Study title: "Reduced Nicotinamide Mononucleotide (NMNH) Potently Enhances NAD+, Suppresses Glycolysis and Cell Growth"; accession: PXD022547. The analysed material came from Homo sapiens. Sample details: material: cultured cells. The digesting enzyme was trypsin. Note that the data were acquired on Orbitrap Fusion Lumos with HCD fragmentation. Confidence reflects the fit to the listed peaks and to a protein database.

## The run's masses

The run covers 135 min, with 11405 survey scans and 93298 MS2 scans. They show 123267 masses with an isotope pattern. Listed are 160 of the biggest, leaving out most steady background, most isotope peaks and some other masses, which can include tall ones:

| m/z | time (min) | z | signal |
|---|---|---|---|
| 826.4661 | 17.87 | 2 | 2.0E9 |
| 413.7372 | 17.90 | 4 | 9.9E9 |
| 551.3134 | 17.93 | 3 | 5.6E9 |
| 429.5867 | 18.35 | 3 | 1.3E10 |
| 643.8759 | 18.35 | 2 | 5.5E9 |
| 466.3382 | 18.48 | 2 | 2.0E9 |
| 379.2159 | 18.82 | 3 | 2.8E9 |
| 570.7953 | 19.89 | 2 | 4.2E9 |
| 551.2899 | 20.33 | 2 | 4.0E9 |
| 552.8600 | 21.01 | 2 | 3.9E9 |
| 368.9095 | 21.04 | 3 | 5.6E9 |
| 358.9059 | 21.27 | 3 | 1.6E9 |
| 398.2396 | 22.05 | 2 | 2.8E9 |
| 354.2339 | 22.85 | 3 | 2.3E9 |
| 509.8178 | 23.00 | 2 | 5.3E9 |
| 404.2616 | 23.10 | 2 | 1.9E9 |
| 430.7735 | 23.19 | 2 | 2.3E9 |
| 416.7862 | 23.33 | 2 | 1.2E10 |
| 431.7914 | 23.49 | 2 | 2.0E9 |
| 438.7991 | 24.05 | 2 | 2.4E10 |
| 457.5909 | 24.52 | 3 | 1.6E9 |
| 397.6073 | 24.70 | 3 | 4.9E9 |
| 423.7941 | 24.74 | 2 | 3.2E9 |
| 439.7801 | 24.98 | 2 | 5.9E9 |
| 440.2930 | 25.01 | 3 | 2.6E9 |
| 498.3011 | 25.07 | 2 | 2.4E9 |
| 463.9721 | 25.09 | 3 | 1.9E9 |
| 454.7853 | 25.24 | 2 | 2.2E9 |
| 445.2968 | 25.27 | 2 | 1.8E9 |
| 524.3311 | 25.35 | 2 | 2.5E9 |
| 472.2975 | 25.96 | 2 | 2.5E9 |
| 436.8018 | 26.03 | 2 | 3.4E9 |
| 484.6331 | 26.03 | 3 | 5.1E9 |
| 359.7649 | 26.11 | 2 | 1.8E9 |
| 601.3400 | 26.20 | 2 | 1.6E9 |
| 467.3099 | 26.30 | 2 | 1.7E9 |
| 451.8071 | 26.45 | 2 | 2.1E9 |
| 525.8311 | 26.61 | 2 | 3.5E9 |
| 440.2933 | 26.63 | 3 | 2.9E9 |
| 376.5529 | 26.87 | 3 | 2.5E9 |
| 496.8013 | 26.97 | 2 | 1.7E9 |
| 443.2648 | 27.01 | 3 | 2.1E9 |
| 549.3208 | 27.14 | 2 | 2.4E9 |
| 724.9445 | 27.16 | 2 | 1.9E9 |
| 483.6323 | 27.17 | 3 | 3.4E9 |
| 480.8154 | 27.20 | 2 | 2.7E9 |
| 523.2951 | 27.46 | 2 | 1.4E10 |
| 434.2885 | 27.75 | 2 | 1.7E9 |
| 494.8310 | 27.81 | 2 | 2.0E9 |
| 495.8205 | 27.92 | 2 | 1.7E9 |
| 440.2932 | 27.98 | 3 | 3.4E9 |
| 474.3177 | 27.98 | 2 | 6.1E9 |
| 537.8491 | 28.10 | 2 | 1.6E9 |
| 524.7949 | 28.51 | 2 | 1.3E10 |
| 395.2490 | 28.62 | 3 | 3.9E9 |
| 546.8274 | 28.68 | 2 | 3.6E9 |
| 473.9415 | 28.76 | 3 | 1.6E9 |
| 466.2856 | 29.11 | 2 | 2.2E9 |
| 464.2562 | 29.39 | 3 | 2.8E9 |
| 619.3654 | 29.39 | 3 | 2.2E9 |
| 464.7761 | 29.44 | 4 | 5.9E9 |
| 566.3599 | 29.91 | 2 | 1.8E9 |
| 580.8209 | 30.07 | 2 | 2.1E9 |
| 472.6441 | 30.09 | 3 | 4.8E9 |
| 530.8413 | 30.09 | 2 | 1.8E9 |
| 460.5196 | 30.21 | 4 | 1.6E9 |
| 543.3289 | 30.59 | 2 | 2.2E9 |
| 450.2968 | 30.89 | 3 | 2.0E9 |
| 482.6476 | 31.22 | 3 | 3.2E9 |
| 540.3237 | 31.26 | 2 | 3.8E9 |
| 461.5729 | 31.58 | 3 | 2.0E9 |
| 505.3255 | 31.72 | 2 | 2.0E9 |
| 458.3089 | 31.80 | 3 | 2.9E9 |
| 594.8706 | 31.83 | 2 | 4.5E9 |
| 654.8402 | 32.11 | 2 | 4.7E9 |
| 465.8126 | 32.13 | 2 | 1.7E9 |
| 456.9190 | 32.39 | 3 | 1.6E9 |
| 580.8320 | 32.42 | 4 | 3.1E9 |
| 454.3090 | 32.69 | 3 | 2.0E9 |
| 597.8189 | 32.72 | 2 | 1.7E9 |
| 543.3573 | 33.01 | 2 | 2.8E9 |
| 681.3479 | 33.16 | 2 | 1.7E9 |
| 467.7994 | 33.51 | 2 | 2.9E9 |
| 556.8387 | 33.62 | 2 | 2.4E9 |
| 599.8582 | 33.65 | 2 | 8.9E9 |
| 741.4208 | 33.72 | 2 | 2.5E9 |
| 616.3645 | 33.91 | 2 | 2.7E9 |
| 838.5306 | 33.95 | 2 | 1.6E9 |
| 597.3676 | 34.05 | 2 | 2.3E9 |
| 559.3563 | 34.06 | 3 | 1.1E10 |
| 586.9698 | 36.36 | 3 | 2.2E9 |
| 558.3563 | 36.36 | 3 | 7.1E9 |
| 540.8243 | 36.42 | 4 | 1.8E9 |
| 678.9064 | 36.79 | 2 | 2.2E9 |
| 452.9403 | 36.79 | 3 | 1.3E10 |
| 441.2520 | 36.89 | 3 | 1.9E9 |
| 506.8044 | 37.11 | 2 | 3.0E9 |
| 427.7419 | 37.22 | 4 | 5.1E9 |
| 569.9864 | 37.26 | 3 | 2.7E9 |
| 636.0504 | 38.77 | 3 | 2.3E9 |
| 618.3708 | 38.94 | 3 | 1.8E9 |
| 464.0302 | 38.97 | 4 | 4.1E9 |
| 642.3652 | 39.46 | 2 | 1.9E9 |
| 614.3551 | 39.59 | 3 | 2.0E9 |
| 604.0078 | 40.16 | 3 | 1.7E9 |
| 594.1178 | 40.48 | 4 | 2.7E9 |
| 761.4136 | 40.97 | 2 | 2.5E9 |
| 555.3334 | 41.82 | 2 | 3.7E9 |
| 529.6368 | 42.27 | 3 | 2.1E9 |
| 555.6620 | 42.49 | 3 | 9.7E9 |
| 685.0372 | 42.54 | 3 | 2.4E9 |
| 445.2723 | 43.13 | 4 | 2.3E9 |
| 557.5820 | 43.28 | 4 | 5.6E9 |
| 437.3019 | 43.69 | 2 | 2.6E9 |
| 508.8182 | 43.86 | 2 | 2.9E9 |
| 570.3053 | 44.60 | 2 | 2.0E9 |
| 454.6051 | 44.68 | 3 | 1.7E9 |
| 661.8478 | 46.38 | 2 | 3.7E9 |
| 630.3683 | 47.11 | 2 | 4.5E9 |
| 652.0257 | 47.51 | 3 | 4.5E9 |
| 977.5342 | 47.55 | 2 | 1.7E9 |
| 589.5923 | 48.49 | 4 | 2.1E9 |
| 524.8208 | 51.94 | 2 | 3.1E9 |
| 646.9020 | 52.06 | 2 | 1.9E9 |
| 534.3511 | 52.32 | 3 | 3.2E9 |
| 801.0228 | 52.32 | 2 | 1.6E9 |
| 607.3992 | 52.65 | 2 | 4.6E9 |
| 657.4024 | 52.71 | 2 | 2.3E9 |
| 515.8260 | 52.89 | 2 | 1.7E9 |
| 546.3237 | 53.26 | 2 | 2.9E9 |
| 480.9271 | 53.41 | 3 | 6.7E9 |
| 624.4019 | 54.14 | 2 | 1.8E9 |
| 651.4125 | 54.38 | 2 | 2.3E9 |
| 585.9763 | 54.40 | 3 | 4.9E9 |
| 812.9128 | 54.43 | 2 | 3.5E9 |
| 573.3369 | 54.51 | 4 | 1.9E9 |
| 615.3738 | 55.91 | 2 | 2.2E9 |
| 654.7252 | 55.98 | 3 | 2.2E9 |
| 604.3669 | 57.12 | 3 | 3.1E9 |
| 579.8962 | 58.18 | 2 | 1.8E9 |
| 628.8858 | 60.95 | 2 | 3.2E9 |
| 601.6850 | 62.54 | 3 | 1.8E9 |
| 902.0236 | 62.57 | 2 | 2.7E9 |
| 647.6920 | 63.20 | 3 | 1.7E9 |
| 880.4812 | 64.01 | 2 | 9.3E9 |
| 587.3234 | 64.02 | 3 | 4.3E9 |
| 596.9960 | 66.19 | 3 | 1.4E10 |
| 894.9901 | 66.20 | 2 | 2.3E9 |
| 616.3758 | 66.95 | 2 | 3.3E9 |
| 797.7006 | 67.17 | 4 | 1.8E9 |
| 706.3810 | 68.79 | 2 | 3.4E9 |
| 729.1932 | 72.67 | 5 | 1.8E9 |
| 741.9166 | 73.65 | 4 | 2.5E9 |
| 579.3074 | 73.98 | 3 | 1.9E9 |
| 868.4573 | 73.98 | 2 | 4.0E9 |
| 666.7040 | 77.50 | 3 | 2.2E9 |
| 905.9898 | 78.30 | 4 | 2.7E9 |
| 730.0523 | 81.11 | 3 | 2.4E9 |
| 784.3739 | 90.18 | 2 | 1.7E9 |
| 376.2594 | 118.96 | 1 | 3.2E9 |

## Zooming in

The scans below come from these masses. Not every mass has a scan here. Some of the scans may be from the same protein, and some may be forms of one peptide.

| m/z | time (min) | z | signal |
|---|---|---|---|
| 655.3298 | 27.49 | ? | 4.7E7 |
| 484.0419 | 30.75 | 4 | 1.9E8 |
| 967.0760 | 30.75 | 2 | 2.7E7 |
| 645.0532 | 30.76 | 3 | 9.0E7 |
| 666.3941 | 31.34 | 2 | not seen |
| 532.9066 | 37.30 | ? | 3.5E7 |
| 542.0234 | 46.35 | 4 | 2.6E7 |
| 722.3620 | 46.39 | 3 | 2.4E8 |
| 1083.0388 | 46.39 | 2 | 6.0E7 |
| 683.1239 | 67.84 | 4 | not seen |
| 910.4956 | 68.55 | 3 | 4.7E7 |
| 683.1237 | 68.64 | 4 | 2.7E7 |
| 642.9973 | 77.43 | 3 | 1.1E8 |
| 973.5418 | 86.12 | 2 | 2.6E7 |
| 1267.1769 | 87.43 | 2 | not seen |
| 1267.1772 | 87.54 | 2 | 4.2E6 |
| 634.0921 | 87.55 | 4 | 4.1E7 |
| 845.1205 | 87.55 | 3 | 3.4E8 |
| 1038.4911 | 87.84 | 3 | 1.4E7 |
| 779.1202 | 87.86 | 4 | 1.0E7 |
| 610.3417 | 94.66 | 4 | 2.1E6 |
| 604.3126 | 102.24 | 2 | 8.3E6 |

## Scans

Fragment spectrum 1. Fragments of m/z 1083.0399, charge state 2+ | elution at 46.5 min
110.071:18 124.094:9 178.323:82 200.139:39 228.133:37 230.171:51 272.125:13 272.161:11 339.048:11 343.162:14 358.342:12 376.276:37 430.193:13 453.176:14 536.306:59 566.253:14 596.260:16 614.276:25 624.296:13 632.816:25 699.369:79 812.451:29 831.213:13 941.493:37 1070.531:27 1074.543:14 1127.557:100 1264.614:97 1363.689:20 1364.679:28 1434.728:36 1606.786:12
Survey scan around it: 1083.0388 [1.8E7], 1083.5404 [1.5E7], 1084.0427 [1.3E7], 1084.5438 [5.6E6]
Fragment assignments: {"376.276": "y1", "536.306": "y2", "699.369": "y3", "812.451": "y4", "941.493": "y5", "1070.531": "y6", "1127.557": "y7", "1264.614": "y8", "632.816": "y8^2", "1363.689": "y9", "1434.728": "y10", "228.133": "b2", "343.162": "b3", "430.193": "b4", "624.296": "y8-NH3^2", "614.276": "b6-H2O", "200.139": "a2", "1074.543": "precursor-NH3^2", "272.161": "int(TVA)", "453.176": "int(HGEE)", "110.071": "Imm-H", "230.171": "intact tag"}
Proposed peptide: NLDSTTVAVHGEEIYC[Carbamidomethyl]K[TMT6plex] [99%]

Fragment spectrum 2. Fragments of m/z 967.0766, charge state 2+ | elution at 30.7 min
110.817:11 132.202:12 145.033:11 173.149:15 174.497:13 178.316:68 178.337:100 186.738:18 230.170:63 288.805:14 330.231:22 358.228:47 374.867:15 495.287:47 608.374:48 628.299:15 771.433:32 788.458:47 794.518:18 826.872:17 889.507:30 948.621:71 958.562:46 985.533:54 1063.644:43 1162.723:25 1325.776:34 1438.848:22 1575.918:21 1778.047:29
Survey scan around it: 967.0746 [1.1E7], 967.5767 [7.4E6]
Fragment assignments: {"948.621": "y4", "1063.644": "y5", "1162.723": "y6", "1325.776": "y7", "1438.848": "y8", "1575.918": "y9", "788.458": "y9^2", "358.228": "b1", "495.287": "b2", "608.374": "b3", "771.433": "b4", "985.533": "b6", "330.231": "a1", "958.562": "precursor-NH3^2", "230.170": "intact tag"}
Proposed peptide: [TMT6plex]-QHLYVDK[TMT6plex]NTK[TMT6plex] [99%]

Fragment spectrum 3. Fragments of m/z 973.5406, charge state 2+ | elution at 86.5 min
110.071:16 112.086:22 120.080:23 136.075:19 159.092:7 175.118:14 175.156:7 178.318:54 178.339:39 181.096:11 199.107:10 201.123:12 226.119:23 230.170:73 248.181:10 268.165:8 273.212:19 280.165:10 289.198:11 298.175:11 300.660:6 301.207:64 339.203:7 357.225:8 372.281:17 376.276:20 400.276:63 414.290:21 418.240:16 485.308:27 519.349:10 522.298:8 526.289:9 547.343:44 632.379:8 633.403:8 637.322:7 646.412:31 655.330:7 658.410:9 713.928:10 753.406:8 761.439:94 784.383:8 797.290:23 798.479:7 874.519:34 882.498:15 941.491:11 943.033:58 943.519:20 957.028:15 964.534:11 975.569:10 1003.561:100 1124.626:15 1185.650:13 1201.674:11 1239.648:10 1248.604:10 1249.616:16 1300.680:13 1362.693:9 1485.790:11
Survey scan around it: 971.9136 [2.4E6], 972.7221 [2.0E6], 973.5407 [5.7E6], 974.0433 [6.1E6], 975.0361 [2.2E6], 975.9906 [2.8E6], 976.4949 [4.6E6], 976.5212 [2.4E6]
Fragment assignments: none
Proposed peptide: no confident match

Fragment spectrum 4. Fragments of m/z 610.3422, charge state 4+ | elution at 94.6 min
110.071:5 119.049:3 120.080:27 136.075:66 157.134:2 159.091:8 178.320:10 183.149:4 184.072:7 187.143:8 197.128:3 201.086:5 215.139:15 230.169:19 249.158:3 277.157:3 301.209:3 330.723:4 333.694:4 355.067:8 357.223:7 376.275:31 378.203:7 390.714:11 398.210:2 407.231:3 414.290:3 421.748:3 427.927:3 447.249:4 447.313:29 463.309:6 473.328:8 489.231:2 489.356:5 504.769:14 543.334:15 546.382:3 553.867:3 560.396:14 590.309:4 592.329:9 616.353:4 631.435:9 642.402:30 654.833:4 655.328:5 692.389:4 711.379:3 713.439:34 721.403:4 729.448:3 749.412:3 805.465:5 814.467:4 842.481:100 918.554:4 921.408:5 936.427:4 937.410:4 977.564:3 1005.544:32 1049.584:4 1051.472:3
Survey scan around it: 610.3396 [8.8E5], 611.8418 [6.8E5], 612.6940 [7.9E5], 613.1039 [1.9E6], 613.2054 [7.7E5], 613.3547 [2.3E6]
Fragment assignments: none
Proposed peptide: none found

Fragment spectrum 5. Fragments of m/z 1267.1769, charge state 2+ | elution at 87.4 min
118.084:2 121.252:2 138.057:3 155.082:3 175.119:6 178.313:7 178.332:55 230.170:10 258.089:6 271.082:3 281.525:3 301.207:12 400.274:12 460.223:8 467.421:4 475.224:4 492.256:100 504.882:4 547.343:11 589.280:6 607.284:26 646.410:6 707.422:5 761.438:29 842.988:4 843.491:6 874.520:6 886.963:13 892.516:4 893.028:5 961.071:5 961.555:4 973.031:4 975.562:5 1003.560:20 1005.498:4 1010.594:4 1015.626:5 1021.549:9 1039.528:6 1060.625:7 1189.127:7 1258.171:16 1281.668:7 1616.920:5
Fragment assignments: {"175.119": "y1", "492.256": "y4", "607.284": "y5", "1005.498": "y8", "886.963": "y15^2", "301.207": "b1", "400.274": "b2", "547.343": "b3", "646.410": "b4", "761.438": "b5", "874.520": "b6", "1003.560": "b7", "1021.549": "b16^2", "475.224": "y4-NH3", "1258.171": "precursor-H2O^2", "155.082": "int(GP)", "230.170": "intact tag"}
Proposed peptide: [TMT6plex]-AVFVDLEPTVIDEIRN[Deamidated]GPYR [99%]

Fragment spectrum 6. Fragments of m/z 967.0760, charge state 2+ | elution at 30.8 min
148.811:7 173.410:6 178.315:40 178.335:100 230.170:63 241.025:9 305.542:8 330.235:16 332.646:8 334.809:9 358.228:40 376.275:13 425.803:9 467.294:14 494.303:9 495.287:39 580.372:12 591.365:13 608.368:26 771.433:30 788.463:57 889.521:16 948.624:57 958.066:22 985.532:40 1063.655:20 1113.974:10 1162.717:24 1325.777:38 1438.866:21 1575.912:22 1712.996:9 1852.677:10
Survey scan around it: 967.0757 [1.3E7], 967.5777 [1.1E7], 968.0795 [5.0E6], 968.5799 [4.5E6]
Same precursor as scan 2 and at about the same time. Shared peaks include scan 2's b6, y4, y5, y6, y7, y8, y9 and y9^2.
Fragment assignments: {"376.275": "y1", "591.365": "y3", "948.624": "y4", "1063.655": "y5", "1162.717": "y6", "1325.777": "y7", "1438.866": "y8", "1575.912": "y9", "788.463": "y9^2", "358.228": "b1", "495.287": "b2", "608.368": "b3", "771.433": "b4", "985.532": "b6", "330.235": "a1", "467.294": "a2", "580.372": "a3", "958.066": "precursor-H2O^2", "230.170": "intact tag"}
Proposed peptide: [TMT6plex]-QHLYVDK[TMT6plex]NTK[TMT6plex] [99%]

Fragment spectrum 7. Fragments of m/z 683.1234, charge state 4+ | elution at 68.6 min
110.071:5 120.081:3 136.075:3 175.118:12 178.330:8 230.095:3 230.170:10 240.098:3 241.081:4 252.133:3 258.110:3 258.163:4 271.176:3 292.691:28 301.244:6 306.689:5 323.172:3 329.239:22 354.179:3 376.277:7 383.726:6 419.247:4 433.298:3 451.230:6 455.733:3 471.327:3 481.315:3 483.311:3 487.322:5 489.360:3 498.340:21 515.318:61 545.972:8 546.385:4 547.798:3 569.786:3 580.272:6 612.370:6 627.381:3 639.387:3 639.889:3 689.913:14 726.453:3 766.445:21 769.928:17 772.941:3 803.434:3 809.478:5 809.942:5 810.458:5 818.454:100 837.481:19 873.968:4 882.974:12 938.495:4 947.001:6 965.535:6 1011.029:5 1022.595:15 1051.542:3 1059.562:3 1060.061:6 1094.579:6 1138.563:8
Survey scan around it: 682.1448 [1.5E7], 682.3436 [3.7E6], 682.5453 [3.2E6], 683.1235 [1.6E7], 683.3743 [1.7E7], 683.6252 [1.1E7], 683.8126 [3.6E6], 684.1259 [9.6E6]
Fragment assignments: {"175.118": "y1", "498.340": "y4", "627.381": "y5", "726.453": "y6", "1022.595": "y9", "639.387": "y11^2", "689.913": "y12^2", "769.928": "y13^2", "818.454": "y14^2", "545.972": "y14^3", "882.974": "y15^2", "947.001": "y16^2", "1011.029": "y18^2", "1059.562": "y19^2", "329.239": "b1", "515.318": "b2", "612.370": "b3", "766.445": "b5", "837.481": "b6", "965.535": "b7", "1094.579": "b8", "938.495": "b15^2", "271.176": "y2-NH3", "481.315": "y4-NH3", "419.247": "y7-NH3^2", "809.942": "y14-NH3^2", "873.968": "y15-H2O^2", "301.244": "a1", "487.322": "a2", "240.098": "int(QE-H2O)", "252.133": "int(PPG)", "258.110": "int(QE)", "323.172": "int(PPGA)", "354.179": "int(PGAQ)", "451.230": "int(PPGAQ)", "580.272": "int(PPGAQE)", "230.170": "intact tag", "639.889": "y11^2+i", "1060.061": "y19^2+i"}
Proposed peptide: [TMT6plex]-VWPPGAQEPC[Carbamidomethyl]TVRPAQVEPLLR [99%]

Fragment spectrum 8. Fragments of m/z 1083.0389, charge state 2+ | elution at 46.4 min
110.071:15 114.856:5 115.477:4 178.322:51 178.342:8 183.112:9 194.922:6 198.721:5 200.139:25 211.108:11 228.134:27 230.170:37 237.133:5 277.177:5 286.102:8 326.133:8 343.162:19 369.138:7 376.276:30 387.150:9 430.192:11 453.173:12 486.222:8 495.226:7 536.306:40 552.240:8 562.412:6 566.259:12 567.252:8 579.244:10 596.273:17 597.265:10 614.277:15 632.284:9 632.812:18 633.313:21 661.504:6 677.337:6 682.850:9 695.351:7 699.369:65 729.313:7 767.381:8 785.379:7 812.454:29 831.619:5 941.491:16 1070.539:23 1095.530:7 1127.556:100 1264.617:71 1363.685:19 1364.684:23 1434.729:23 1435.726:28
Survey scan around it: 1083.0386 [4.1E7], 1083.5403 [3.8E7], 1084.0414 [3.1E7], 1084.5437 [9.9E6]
Same precursor as scan 1 and at about the same time. Shared peaks include scan 1's y4, y5, y6, y7, y8, y8^2, y9 and y10.
Fragment assignments: {"376.276": "y1", "536.306": "y2", "699.369": "y3", "812.454": "y4", "941.491": "y5", "1070.539": "y6", "1127.556": "y7", "1264.617": "y8", "632.812": "y8^2", "1363.685": "y9", "1434.729": "y10", "228.134": "b2", "343.162": "b3", "430.192": "b4", "632.284": "b6", "1095.530": "b11", "211.108": "b2-NH3", "326.133": "b3-NH3", "614.277": "b6-H2O", "200.139": "a2", "237.133": "int(VH)", "453.173": "int(HGEE)", "110.071": "Imm-H", "230.170": "intact tag", "633.313": "y8^2+i", "1364.684": "y9+i", "1435.726": "y10+i"}
Proposed peptide: NLDSTTVAVHGEEIYC[Carbamidomethyl]K[TMT6plex] [99%]

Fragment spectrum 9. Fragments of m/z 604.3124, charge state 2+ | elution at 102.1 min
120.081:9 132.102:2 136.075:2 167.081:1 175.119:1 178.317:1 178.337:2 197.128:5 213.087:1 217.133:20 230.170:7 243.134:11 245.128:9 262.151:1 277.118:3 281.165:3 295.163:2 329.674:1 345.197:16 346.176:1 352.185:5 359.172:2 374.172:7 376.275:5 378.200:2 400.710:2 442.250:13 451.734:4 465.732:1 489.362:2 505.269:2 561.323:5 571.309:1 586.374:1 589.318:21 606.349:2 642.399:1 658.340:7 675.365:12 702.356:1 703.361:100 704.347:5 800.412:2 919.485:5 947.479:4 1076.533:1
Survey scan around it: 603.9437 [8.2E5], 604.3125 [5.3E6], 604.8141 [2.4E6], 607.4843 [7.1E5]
Fragment assignments: {"132.102": "y1", "505.269": "y4", "345.197": "b1", "442.250": "b2", "589.318": "b3", "703.361": "b4", "800.412": "b5", "947.479": "b6", "1076.533": "b7", "243.134": "y2-H2O", "571.309": "b3-H2O", "561.323": "a3", "675.365": "a4", "919.485": "a6", "217.133": "int(PF-CO)", "245.128": "int(PF)", "277.118": "int(FE)", "359.172": "int(PFN)", "374.172": "int(PFE)", "120.081": "Imm-F", "230.170": "intact tag"}
Proposed peptide: [TMT6plex]-DPFNPFEL [99%]

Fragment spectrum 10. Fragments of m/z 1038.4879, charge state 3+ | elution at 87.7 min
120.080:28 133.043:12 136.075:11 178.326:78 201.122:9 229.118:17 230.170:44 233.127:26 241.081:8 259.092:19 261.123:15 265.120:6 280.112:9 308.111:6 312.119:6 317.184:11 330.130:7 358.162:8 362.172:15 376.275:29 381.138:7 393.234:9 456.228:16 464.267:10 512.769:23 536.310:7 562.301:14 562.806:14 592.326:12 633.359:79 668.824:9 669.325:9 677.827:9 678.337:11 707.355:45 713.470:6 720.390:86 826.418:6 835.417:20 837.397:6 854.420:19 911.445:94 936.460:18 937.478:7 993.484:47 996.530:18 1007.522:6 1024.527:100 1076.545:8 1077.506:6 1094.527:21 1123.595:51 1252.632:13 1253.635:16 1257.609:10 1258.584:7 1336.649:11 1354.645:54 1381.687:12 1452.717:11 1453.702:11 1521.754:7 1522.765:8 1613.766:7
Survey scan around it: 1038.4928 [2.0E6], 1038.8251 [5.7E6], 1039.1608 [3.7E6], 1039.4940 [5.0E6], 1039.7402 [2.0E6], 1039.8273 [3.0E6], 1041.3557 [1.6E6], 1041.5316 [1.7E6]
Fragment assignments: {"376.275": "y1", "536.310": "y2", "633.359": "y3", "317.184": "y3^2", "720.390": "y4", "835.417": "y5", "936.460": "y6", "993.484": "y7", "1094.527": "y8", "1257.609": "y9", "1354.645": "y10", "677.827": "y10^2", "393.234": "b1", "464.267": "b2", "592.326": "b3", "707.355": "b4", "854.420": "b5", "911.445": "b6", "1024.527": "b7", "1123.595": "b8", "1252.632": "b9", "1381.687": "b10", "1452.717": "b11", "1077.506": "y8-NH3", "1336.649": "y10-H2O", "668.824": "y10-H2O^2", "837.397": "b5-NH3", "996.530": "a7", "201.122": "int(VE-CO)", "229.118": "int(VE)", "233.127": "int(PY-CO)", "241.081": "int(EE-H2O)", "259.092": "int(EE)", "261.123": "int(PY)", "265.120": "int(YT)", "312.119": "int(EEA-H2O)", "330.130": "int(EEA)", "358.162": "int(VEE)", "362.172": "int(PYT)", "120.080": "Imm-F", "133.043": "Imm-C(cam)", "136.075": "Imm-Y", "230.170": "intact tag", "669.325": "y10-H2O^2+i", "1253.635": "b9+i"}
Proposed peptide: [TMT6plex]-YAQDFGLVEEAC[Carbamidomethyl]FPYTGTDSPC[Carbamidomethyl]K[TMT6plex] [99%]

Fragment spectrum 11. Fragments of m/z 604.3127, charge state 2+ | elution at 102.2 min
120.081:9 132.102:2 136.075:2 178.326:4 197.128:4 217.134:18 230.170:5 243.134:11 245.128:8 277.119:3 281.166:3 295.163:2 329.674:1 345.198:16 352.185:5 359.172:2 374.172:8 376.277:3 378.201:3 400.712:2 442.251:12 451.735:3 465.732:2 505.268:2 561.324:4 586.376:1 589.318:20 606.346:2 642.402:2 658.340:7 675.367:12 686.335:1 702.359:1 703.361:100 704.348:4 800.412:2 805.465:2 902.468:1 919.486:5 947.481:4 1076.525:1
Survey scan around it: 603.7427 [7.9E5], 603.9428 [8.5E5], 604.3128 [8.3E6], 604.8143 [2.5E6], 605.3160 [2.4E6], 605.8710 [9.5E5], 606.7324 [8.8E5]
Same precursor as scan 9 and at about the same time. Recurring here: scan 9's b2, b3, b4, b5, b6, b7, y1 and y4.
Fragment assignments: {"132.102": "y1", "505.268": "y4", "345.198": "b1", "442.251": "b2", "589.318": "b3", "703.361": "b4", "800.412": "b5", "947.481": "b6", "1076.525": "b7", "243.134": "y2-H2O", "686.335": "b4-NH3", "561.324": "a3", "675.367": "a4", "919.486": "a6", "217.134": "int(PF-CO)", "245.128": "int(PF)", "277.119": "int(FE)", "359.172": "int(PFN)", "374.172": "int(PFE)", "120.081": "Imm-F", "230.170": "intact tag"}
Proposed peptide: [TMT6plex]-DPFNPFEL [99%]

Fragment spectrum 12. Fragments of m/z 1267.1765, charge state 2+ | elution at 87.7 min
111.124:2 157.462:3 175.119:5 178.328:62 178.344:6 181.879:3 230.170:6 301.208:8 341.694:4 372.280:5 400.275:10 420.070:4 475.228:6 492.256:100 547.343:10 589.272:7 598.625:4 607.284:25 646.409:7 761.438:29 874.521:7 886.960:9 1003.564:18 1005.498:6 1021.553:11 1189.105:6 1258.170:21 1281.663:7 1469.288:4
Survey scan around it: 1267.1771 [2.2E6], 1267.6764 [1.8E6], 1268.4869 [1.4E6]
The same precursor as scan 5 and at about the same time. Shared peaks include that scan's b5, b6, b7, b16^2, y1, y4, y5 and y15^2.
Fragment assignments: {"175.119": "y1", "492.256": "y4", "607.284": "y5", "886.960": "y15^2", "301.208": "b1", "400.275": "b2", "547.343": "b3", "646.409": "b4", "761.438": "b5", "874.521": "b6", "1003.564": "b7", "1021.553": "b16^2", "475.228": "y4-NH3", "372.280": "a2", "1258.170": "precursor-H2O^2", "230.170": "intact tag"}
Proposed peptide: [TMT6plex]-AVFVDLEPTVIDEIRN[Deamidated]GPYR [99%]

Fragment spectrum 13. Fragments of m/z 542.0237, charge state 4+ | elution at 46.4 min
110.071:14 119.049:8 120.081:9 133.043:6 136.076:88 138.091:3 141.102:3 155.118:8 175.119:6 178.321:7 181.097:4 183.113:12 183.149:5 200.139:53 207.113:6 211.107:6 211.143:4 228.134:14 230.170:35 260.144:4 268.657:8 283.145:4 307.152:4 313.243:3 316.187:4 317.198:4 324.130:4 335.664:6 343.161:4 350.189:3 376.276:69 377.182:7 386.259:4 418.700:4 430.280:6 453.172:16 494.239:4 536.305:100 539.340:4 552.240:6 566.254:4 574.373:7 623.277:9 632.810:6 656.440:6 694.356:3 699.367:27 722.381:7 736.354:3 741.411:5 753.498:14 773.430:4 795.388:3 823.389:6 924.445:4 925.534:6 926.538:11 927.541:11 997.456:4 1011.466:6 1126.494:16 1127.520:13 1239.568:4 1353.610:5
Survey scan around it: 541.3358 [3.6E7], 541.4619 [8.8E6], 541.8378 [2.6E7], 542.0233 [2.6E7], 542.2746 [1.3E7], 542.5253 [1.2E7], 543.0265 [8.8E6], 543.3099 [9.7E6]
Same neutral mass as scan 1, in a different charge state and at about the same time. Recurring here: scan 1's b2, b3, y1, y2, y3 and y8^2.
Fragment assignments: {"376.276": "y1", "536.305": "y2", "268.657": "y2^2", "699.367": "y3", "350.189": "y3^2", "632.810": "y8^2", "228.134": "b2", "343.161": "b3", "260.144": "y2-NH3^2", "211.107": "b2-NH3", "200.139": "a2", "324.130": "int(HGE)", "453.172": "int(HGEE)", "110.071": "Imm-H", "133.043": "Imm-C(cam)", "136.076": "Imm-Y", "230.170": "intact tag"}
Proposed peptide: NLDSTTVAVHGEEIYC[Carbamidomethyl]K[TMT6plex] [90%]

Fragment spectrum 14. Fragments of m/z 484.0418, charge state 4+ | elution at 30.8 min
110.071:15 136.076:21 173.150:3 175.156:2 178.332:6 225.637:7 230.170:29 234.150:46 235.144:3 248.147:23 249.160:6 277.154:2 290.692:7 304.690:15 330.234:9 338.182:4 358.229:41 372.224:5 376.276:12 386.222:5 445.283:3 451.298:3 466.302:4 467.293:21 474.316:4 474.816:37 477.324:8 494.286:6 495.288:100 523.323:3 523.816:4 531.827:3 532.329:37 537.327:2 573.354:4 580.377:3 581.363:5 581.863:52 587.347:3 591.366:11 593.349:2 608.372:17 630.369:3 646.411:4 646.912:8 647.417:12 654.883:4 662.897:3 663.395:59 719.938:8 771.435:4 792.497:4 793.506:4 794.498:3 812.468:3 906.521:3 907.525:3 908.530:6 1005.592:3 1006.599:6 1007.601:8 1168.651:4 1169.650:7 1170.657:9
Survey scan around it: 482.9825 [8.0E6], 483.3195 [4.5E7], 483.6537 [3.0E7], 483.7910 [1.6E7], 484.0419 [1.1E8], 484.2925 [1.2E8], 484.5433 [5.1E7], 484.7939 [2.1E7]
The same neutral mass as scan 2, at another charge and at about the same time. The peaks in common include that scan's b1, b2, b3 and b4.
Fragment assignments: {"376.276": "y1", "477.324": "y2", "591.366": "y3", "474.816": "y4^2", "532.329": "y5^2", "581.863": "y6^2", "663.395": "y7^2", "719.938": "y8^2", "358.229": "b1", "495.288": "b2", "248.147": "b2^2", "608.372": "b3", "304.690": "b3^2", "771.435": "b4", "386.222": "b4^2", "573.354": "y3-H2O", "466.302": "y4-NH3^2", "523.323": "y5-H2O^2", "523.816": "y5-NH3^2", "654.883": "y7-NH3^2", "662.897": "b7-H2O^2", "330.234": "a1", "467.293": "a2", "580.377": "a3", "249.160": "int(LY-CO)", "277.154": "int(LY)", "110.071": "Imm-H", "136.076": "Imm-Y", "230.170": "intact tag"}
Proposed peptide: [TMT6plex]-QHLYVDK[TMT6plex]NTK[TMT6plex] [99%]

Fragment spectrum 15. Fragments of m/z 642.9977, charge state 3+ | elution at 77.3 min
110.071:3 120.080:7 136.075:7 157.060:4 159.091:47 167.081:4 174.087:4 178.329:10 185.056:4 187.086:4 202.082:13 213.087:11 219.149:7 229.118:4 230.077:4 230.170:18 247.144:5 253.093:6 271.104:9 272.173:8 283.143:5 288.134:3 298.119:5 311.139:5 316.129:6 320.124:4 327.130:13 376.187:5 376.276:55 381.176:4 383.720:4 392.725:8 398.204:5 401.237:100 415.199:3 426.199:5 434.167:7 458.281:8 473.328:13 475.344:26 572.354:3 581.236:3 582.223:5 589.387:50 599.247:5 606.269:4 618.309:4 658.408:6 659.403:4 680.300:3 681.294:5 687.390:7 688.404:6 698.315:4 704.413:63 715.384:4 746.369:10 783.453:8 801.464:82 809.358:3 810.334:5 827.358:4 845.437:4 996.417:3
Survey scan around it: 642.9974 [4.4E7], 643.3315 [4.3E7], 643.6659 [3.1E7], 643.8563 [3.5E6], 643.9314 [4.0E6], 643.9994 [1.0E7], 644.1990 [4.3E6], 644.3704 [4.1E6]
Fragment assignments: none
Proposed peptide: unassigned

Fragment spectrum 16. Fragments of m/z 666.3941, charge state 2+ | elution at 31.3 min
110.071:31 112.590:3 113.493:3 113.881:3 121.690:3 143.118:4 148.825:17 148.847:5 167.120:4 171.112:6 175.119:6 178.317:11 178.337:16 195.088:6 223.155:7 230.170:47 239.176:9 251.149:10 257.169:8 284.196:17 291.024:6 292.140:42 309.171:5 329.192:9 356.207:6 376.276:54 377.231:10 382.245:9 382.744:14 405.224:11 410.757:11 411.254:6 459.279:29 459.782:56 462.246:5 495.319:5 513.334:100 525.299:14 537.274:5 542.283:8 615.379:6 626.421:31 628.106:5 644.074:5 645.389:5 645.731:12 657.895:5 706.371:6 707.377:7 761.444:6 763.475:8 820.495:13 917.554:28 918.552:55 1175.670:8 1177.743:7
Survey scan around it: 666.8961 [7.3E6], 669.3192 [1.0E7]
Fragment assignments: {"376.276": "y1", "513.334": "y2", "626.421": "y3", "763.475": "y4", "820.495": "y5", "410.757": "y5^2", "917.554": "y6", "459.279": "y6^2", "171.112": "b2", "284.196": "b3", "706.371": "b7", "143.118": "a2", "195.088": "int(GH)", "223.155": "int(HI-CO)", "251.149": "int(HI)", "292.140": "int(PGH)", "405.224": "int(PGHI)", "542.283": "int(PGHIH)", "110.071": "Imm-H", "230.170": "intact tag"}
Proposed peptide: IGIMPGHIHK[TMT6plex] [99%]

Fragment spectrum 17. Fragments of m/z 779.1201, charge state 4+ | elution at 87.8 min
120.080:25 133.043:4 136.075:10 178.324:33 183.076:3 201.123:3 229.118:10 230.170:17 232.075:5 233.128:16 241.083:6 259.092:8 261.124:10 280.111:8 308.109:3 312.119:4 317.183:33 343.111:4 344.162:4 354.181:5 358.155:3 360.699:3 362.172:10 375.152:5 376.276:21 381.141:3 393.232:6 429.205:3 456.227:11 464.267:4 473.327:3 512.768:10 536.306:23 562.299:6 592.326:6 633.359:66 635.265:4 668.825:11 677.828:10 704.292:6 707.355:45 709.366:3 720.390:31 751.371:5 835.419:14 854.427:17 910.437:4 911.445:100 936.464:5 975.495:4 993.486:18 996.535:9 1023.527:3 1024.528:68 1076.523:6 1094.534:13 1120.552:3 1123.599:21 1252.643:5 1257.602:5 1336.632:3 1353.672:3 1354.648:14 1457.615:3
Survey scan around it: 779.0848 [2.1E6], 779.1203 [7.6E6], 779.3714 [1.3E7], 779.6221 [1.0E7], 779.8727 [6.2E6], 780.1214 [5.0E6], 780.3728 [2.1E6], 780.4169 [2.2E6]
Same neutral mass as scan 10, at another charge and at about the same time. Recurring here: scan 10's y4, y5, y6, y7, y8, y9, y10 and y10^2.
Fragment assignments: {"376.276": "y1", "536.306": "y2", "633.359": "y3", "317.183": "y3^2", "720.390": "y4", "360.699": "y4^2", "835.419": "y5", "936.464": "y6", "993.486": "y7", "1094.534": "y8", "1257.602": "y9", "1354.648": "y10", "677.828": "y10^2", "393.232": "b1", "464.267": "b2", "592.326": "b3", "707.355": "b4", "854.427": "b5", "911.445": "b6", "1024.528": "b7", "1123.599": "b8", "1252.643": "b9", "1076.523": "y8-H2O", "1336.632": "y10-H2O", "668.825": "y10-H2O^2", "996.535": "a7", "201.123": "int(VE-CO)", "229.118": "int(VE)", "232.075": "int(AC[Carbamidomethyl])", "233.128": "int(PY-CO)", "241.083": "int(EE-H2O)", "259.092": "int(EE)", "261.124": "int(PY)", "280.111": "int(C[Carbamidomethyl]F-CO)", "308.109": "int(C[Carbamidomethyl]F)", "344.162": "int(PYT-H2O)", "362.172": "int(PYT)", "375.152": "int(TGTD)", "635.265": "int(PYTGTD)", "120.080": "Imm-F", "133.043": "Imm-C(cam)", "136.075": "Imm-Y", "230.170": "intact tag"}
Proposed peptide: [TMT6plex]-YAQDFGLVEEAC[Carbamidomethyl]FPYTGTDSPC[Carbamidomethyl]K[TMT6plex] [99%]

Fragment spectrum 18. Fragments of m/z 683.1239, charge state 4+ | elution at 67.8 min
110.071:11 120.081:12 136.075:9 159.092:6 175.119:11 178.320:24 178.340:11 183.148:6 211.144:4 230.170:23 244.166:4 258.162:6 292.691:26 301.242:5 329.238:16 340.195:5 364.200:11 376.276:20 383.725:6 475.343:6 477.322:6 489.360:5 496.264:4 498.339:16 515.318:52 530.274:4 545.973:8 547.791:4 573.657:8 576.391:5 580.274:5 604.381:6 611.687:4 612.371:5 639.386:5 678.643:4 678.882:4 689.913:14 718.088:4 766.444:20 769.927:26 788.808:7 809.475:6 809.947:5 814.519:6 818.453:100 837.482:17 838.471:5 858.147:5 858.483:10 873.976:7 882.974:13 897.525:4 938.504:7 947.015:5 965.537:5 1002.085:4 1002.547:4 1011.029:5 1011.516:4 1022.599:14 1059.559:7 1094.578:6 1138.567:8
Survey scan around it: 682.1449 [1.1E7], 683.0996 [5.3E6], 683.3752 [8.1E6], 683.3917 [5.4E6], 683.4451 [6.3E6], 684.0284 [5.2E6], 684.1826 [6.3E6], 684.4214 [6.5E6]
Same precursor as scan 7. The peaks in common include that scan's y11^2, y12^2, y13^2, y14^2, y14^3, y15^2, y18^2 and y19^2.
Fragment assignments: {"175.119": "y1", "498.339": "y4", "1022.599": "y9", "639.386": "y11^2", "689.913": "y12^2", "769.927": "y13^2", "818.453": "y14^2", "545.973": "y14^3", "882.974": "y15^2", "1011.029": "y18^2", "1059.559": "y19^2", "329.238": "b1", "515.318": "b2", "612.371": "b3", "766.444": "b5", "837.482": "b6", "965.537": "b7", "1094.578": "b8", "809.947": "y14-NH3^2", "873.976": "y15-H2O^2", "301.242": "a1", "183.148": "int(PL-CO)", "211.144": "int(PL)", "580.274": "int(PPGAQE)", "159.092": "Imm-W", "230.170": "intact tag"}
Proposed peptide: [TMT6plex]-VWPPGAQEPC[Carbamidomethyl]TVRPAQVEPLLR [99%]

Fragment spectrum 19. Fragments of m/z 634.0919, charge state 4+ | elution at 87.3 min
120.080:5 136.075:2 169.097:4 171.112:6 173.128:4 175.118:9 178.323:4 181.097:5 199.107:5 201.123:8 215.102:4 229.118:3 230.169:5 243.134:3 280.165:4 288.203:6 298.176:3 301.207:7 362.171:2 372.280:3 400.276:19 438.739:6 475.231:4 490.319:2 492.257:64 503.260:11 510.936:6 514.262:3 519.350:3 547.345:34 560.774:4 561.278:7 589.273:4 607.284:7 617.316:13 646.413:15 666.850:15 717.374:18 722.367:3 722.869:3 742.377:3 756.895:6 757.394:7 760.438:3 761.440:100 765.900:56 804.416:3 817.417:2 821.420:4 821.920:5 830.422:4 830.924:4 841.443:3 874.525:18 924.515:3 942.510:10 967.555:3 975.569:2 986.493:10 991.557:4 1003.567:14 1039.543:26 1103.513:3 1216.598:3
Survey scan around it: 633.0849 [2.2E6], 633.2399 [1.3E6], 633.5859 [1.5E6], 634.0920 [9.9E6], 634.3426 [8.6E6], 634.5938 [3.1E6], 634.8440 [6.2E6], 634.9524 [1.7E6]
Same neutral mass as scan 12, in a different charge state and at about the same time. Recurring here: scan 12's b3, b4, b5, b6, b7, y1, y4 and y5.
Fragment assignments: {"175.118": "y1", "492.257": "y4", "607.284": "y5", "438.739": "y7^2", "503.260": "y8^2", "560.774": "y9^2", "617.316": "y10^2", "666.850": "y11^2", "717.374": "y12^2", "765.900": "y13^2", "510.936": "y13^3", "830.422": "y14^2", "301.207": "b1", "400.276": "b2", "547.345": "b3", "646.413": "b4", "761.440": "b5", "874.525": "b6", "1003.567": "b7", "475.231": "y4-NH3", "1103.513": "y9-NH3", "1216.598": "y10-NH3", "756.895": "y13-H2O^2", "757.394": "y13-NH3^2", "821.420": "y14-H2O^2", "372.280": "a2", "519.350": "a3", "975.569": "a7", "171.112": "int(PT-CO)", "173.128": "int(TV-CO)", "181.097": "int(PT-H2O)", "199.107": "int(PT)", "201.123": "int(TV)", "215.102": "int(VD)", "229.118": "int(DL)", "243.134": "int(LE)", "280.165": "int(PTV-H2O)", "298.176": "int(PTV)", "362.171": "int(FVD)", "514.262": "int(DEIR)", "120.080": "Imm-F", "136.075": "Imm-Y", "230.169": "intact tag", "821.920": "y14-H2O^2+i", "830.924": "y14^2+i"}
Proposed peptide: [TMT6plex]-AVFVDLEPTVIDEIRN[Deamidated]GPYR [98%]

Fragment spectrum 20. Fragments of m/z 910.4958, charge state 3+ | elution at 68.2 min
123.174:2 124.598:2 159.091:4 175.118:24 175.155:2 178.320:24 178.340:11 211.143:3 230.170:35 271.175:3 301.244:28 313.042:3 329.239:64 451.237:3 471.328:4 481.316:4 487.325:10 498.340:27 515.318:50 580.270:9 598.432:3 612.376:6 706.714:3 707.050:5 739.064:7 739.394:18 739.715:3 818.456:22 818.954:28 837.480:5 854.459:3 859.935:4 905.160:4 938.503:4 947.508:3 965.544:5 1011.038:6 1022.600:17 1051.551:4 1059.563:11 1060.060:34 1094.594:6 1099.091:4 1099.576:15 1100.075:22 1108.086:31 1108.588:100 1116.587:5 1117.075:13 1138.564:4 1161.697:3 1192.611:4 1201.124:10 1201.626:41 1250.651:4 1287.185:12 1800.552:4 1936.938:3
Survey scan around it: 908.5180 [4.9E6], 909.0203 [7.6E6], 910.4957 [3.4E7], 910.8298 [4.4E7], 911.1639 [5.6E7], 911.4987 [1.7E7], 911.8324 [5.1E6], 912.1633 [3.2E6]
Same neutral mass as scan 18, at another charge and at about the same time. Recurring here: that scan's b7, b8, y1, y4, y9, y14^2, y18^2 and y19^2.
Fragment assignments: {"175.118": "y1", "498.340": "y4", "1022.600": "y9", "818.456": "y14^2", "1011.038": "y18^2", "1059.563": "y19^2", "706.714": "y19^3", "1108.086": "y20^2", "739.064": "y20^3", "1201.124": "y21^2", "329.239": "b1", "515.318": "b2", "612.376": "b3", "837.480": "b6", "965.544": "b7", "1094.594": "b8", "854.459": "b13^2", "938.503": "b15^2", "1116.587": "b18^2", "271.175": "y2-NH3", "481.316": "y4-NH3", "1161.697": "y10-NH3", "1099.091": "y20-H2O^2", "1099.576": "y20-NH3^2", "1192.611": "y21-NH3^2", "301.244": "a1", "487.325": "a2", "211.143": "int(PL)", "580.270": "int(PPGAQE)", "159.091": "Imm-W", "230.170": "intact tag", "707.050": "y19^3+i", "739.394": "y20^3+i", "818.954": "y14^2+i", "1100.075": "y20-NH3^2+i"}
Proposed peptide: [TMT6plex]-VWPPGAQEPC[Carbamidomethyl]TVRPAQVEPLLR [99%]

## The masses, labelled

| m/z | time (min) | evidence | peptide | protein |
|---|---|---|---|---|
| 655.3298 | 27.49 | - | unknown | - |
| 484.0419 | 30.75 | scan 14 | [TMT6plex]-QHLYVDK[TMT6plex]NTK[TMT6plex] | SUCLG1 |
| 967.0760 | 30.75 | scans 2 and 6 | [TMT6plex]-QHLYVDK[TMT6plex]NTK[TMT6plex] | SUCLG1 |
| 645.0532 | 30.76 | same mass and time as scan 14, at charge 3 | [TMT6plex]-QHLYVDK[TMT6plex]NTK[TMT6plex] | SUCLG1 |
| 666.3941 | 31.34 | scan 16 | IGIMPGHIHK[TMT6plex] | SUCLG1 |
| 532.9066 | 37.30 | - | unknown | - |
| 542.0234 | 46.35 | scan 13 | NLDSTTVAVHGEEIYC[Carbamidomethyl]K[TMT6plex] | CSRP1 |
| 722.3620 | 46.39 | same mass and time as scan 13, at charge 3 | NLDSTTVAVHGEEIYC[Carbamidomethyl]K[TMT6plex] | CSRP1 |
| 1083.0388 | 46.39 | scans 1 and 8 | NLDSTTVAVHGEEIYC[Carbamidomethyl]K[TMT6plex] | CSRP1 |
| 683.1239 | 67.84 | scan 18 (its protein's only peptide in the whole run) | [TMT6plex]-VWPPGAQEPC[Carbamidomethyl]TVRPAQVEPLLR | NAPRT (rests on one peptide) |
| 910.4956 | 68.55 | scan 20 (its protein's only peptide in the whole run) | [TMT6plex]-VWPPGAQEPC[Carbamidomethyl]TVRPAQVEPLLR | NAPRT (rests on one peptide) |
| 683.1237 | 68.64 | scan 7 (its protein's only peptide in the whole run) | [TMT6plex]-VWPPGAQEPC[Carbamidomethyl]TVRPAQVEPLLR | NAPRT (rests on one peptide) |
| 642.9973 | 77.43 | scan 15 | unknown | - |
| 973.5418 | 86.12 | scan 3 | unknown | - |
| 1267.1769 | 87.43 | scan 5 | [TMT6plex]-AVFVDLEPTVIDEIRN[Deamidated]GPYR | TUBA4A |
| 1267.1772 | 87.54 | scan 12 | [TMT6plex]-AVFVDLEPTVIDEIRN[Deamidated]GPYR | TUBA4A |
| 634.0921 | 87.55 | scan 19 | [TMT6plex]-AVFVDLEPTVIDEIRN[Deamidated]GPYR | TUBA4A |
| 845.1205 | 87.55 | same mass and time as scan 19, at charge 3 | [TMT6plex]-AVFVDLEPTVIDEIRN[Deamidated]GPYR | TUBA4A |
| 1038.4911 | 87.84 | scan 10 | [TMT6plex]-YAQDFGLVEEAC[Carbamidomethyl]FPYTGTDSPC[Carbamidomethyl]K[TMT6plex] | CTSC |
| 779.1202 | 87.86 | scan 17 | [TMT6plex]-YAQDFGLVEEAC[Carbamidomethyl]FPYTGTDSPC[Carbamidomethyl]K[TMT6plex] | CTSC |
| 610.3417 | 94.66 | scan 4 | unknown | - |
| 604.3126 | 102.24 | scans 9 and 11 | [TMT6plex]-DPFNPFEL | CTSC |

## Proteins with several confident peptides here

- Scans 2, 6, 14 and 16: 2 peptides of Succinate--CoA ligase [ADP/GDP-forming] subunit alpha, mitochondrial (SUCLG1, P53597). These scans cover residues 48-57 and 183-192 of its 346 residues.
- Scans 9, 10, 11 and 17: 2 peptides of Dipeptidyl peptidase 1 (CTSC, P53634). These scans cover residues 310-332 and 395-402 of its 463 residues.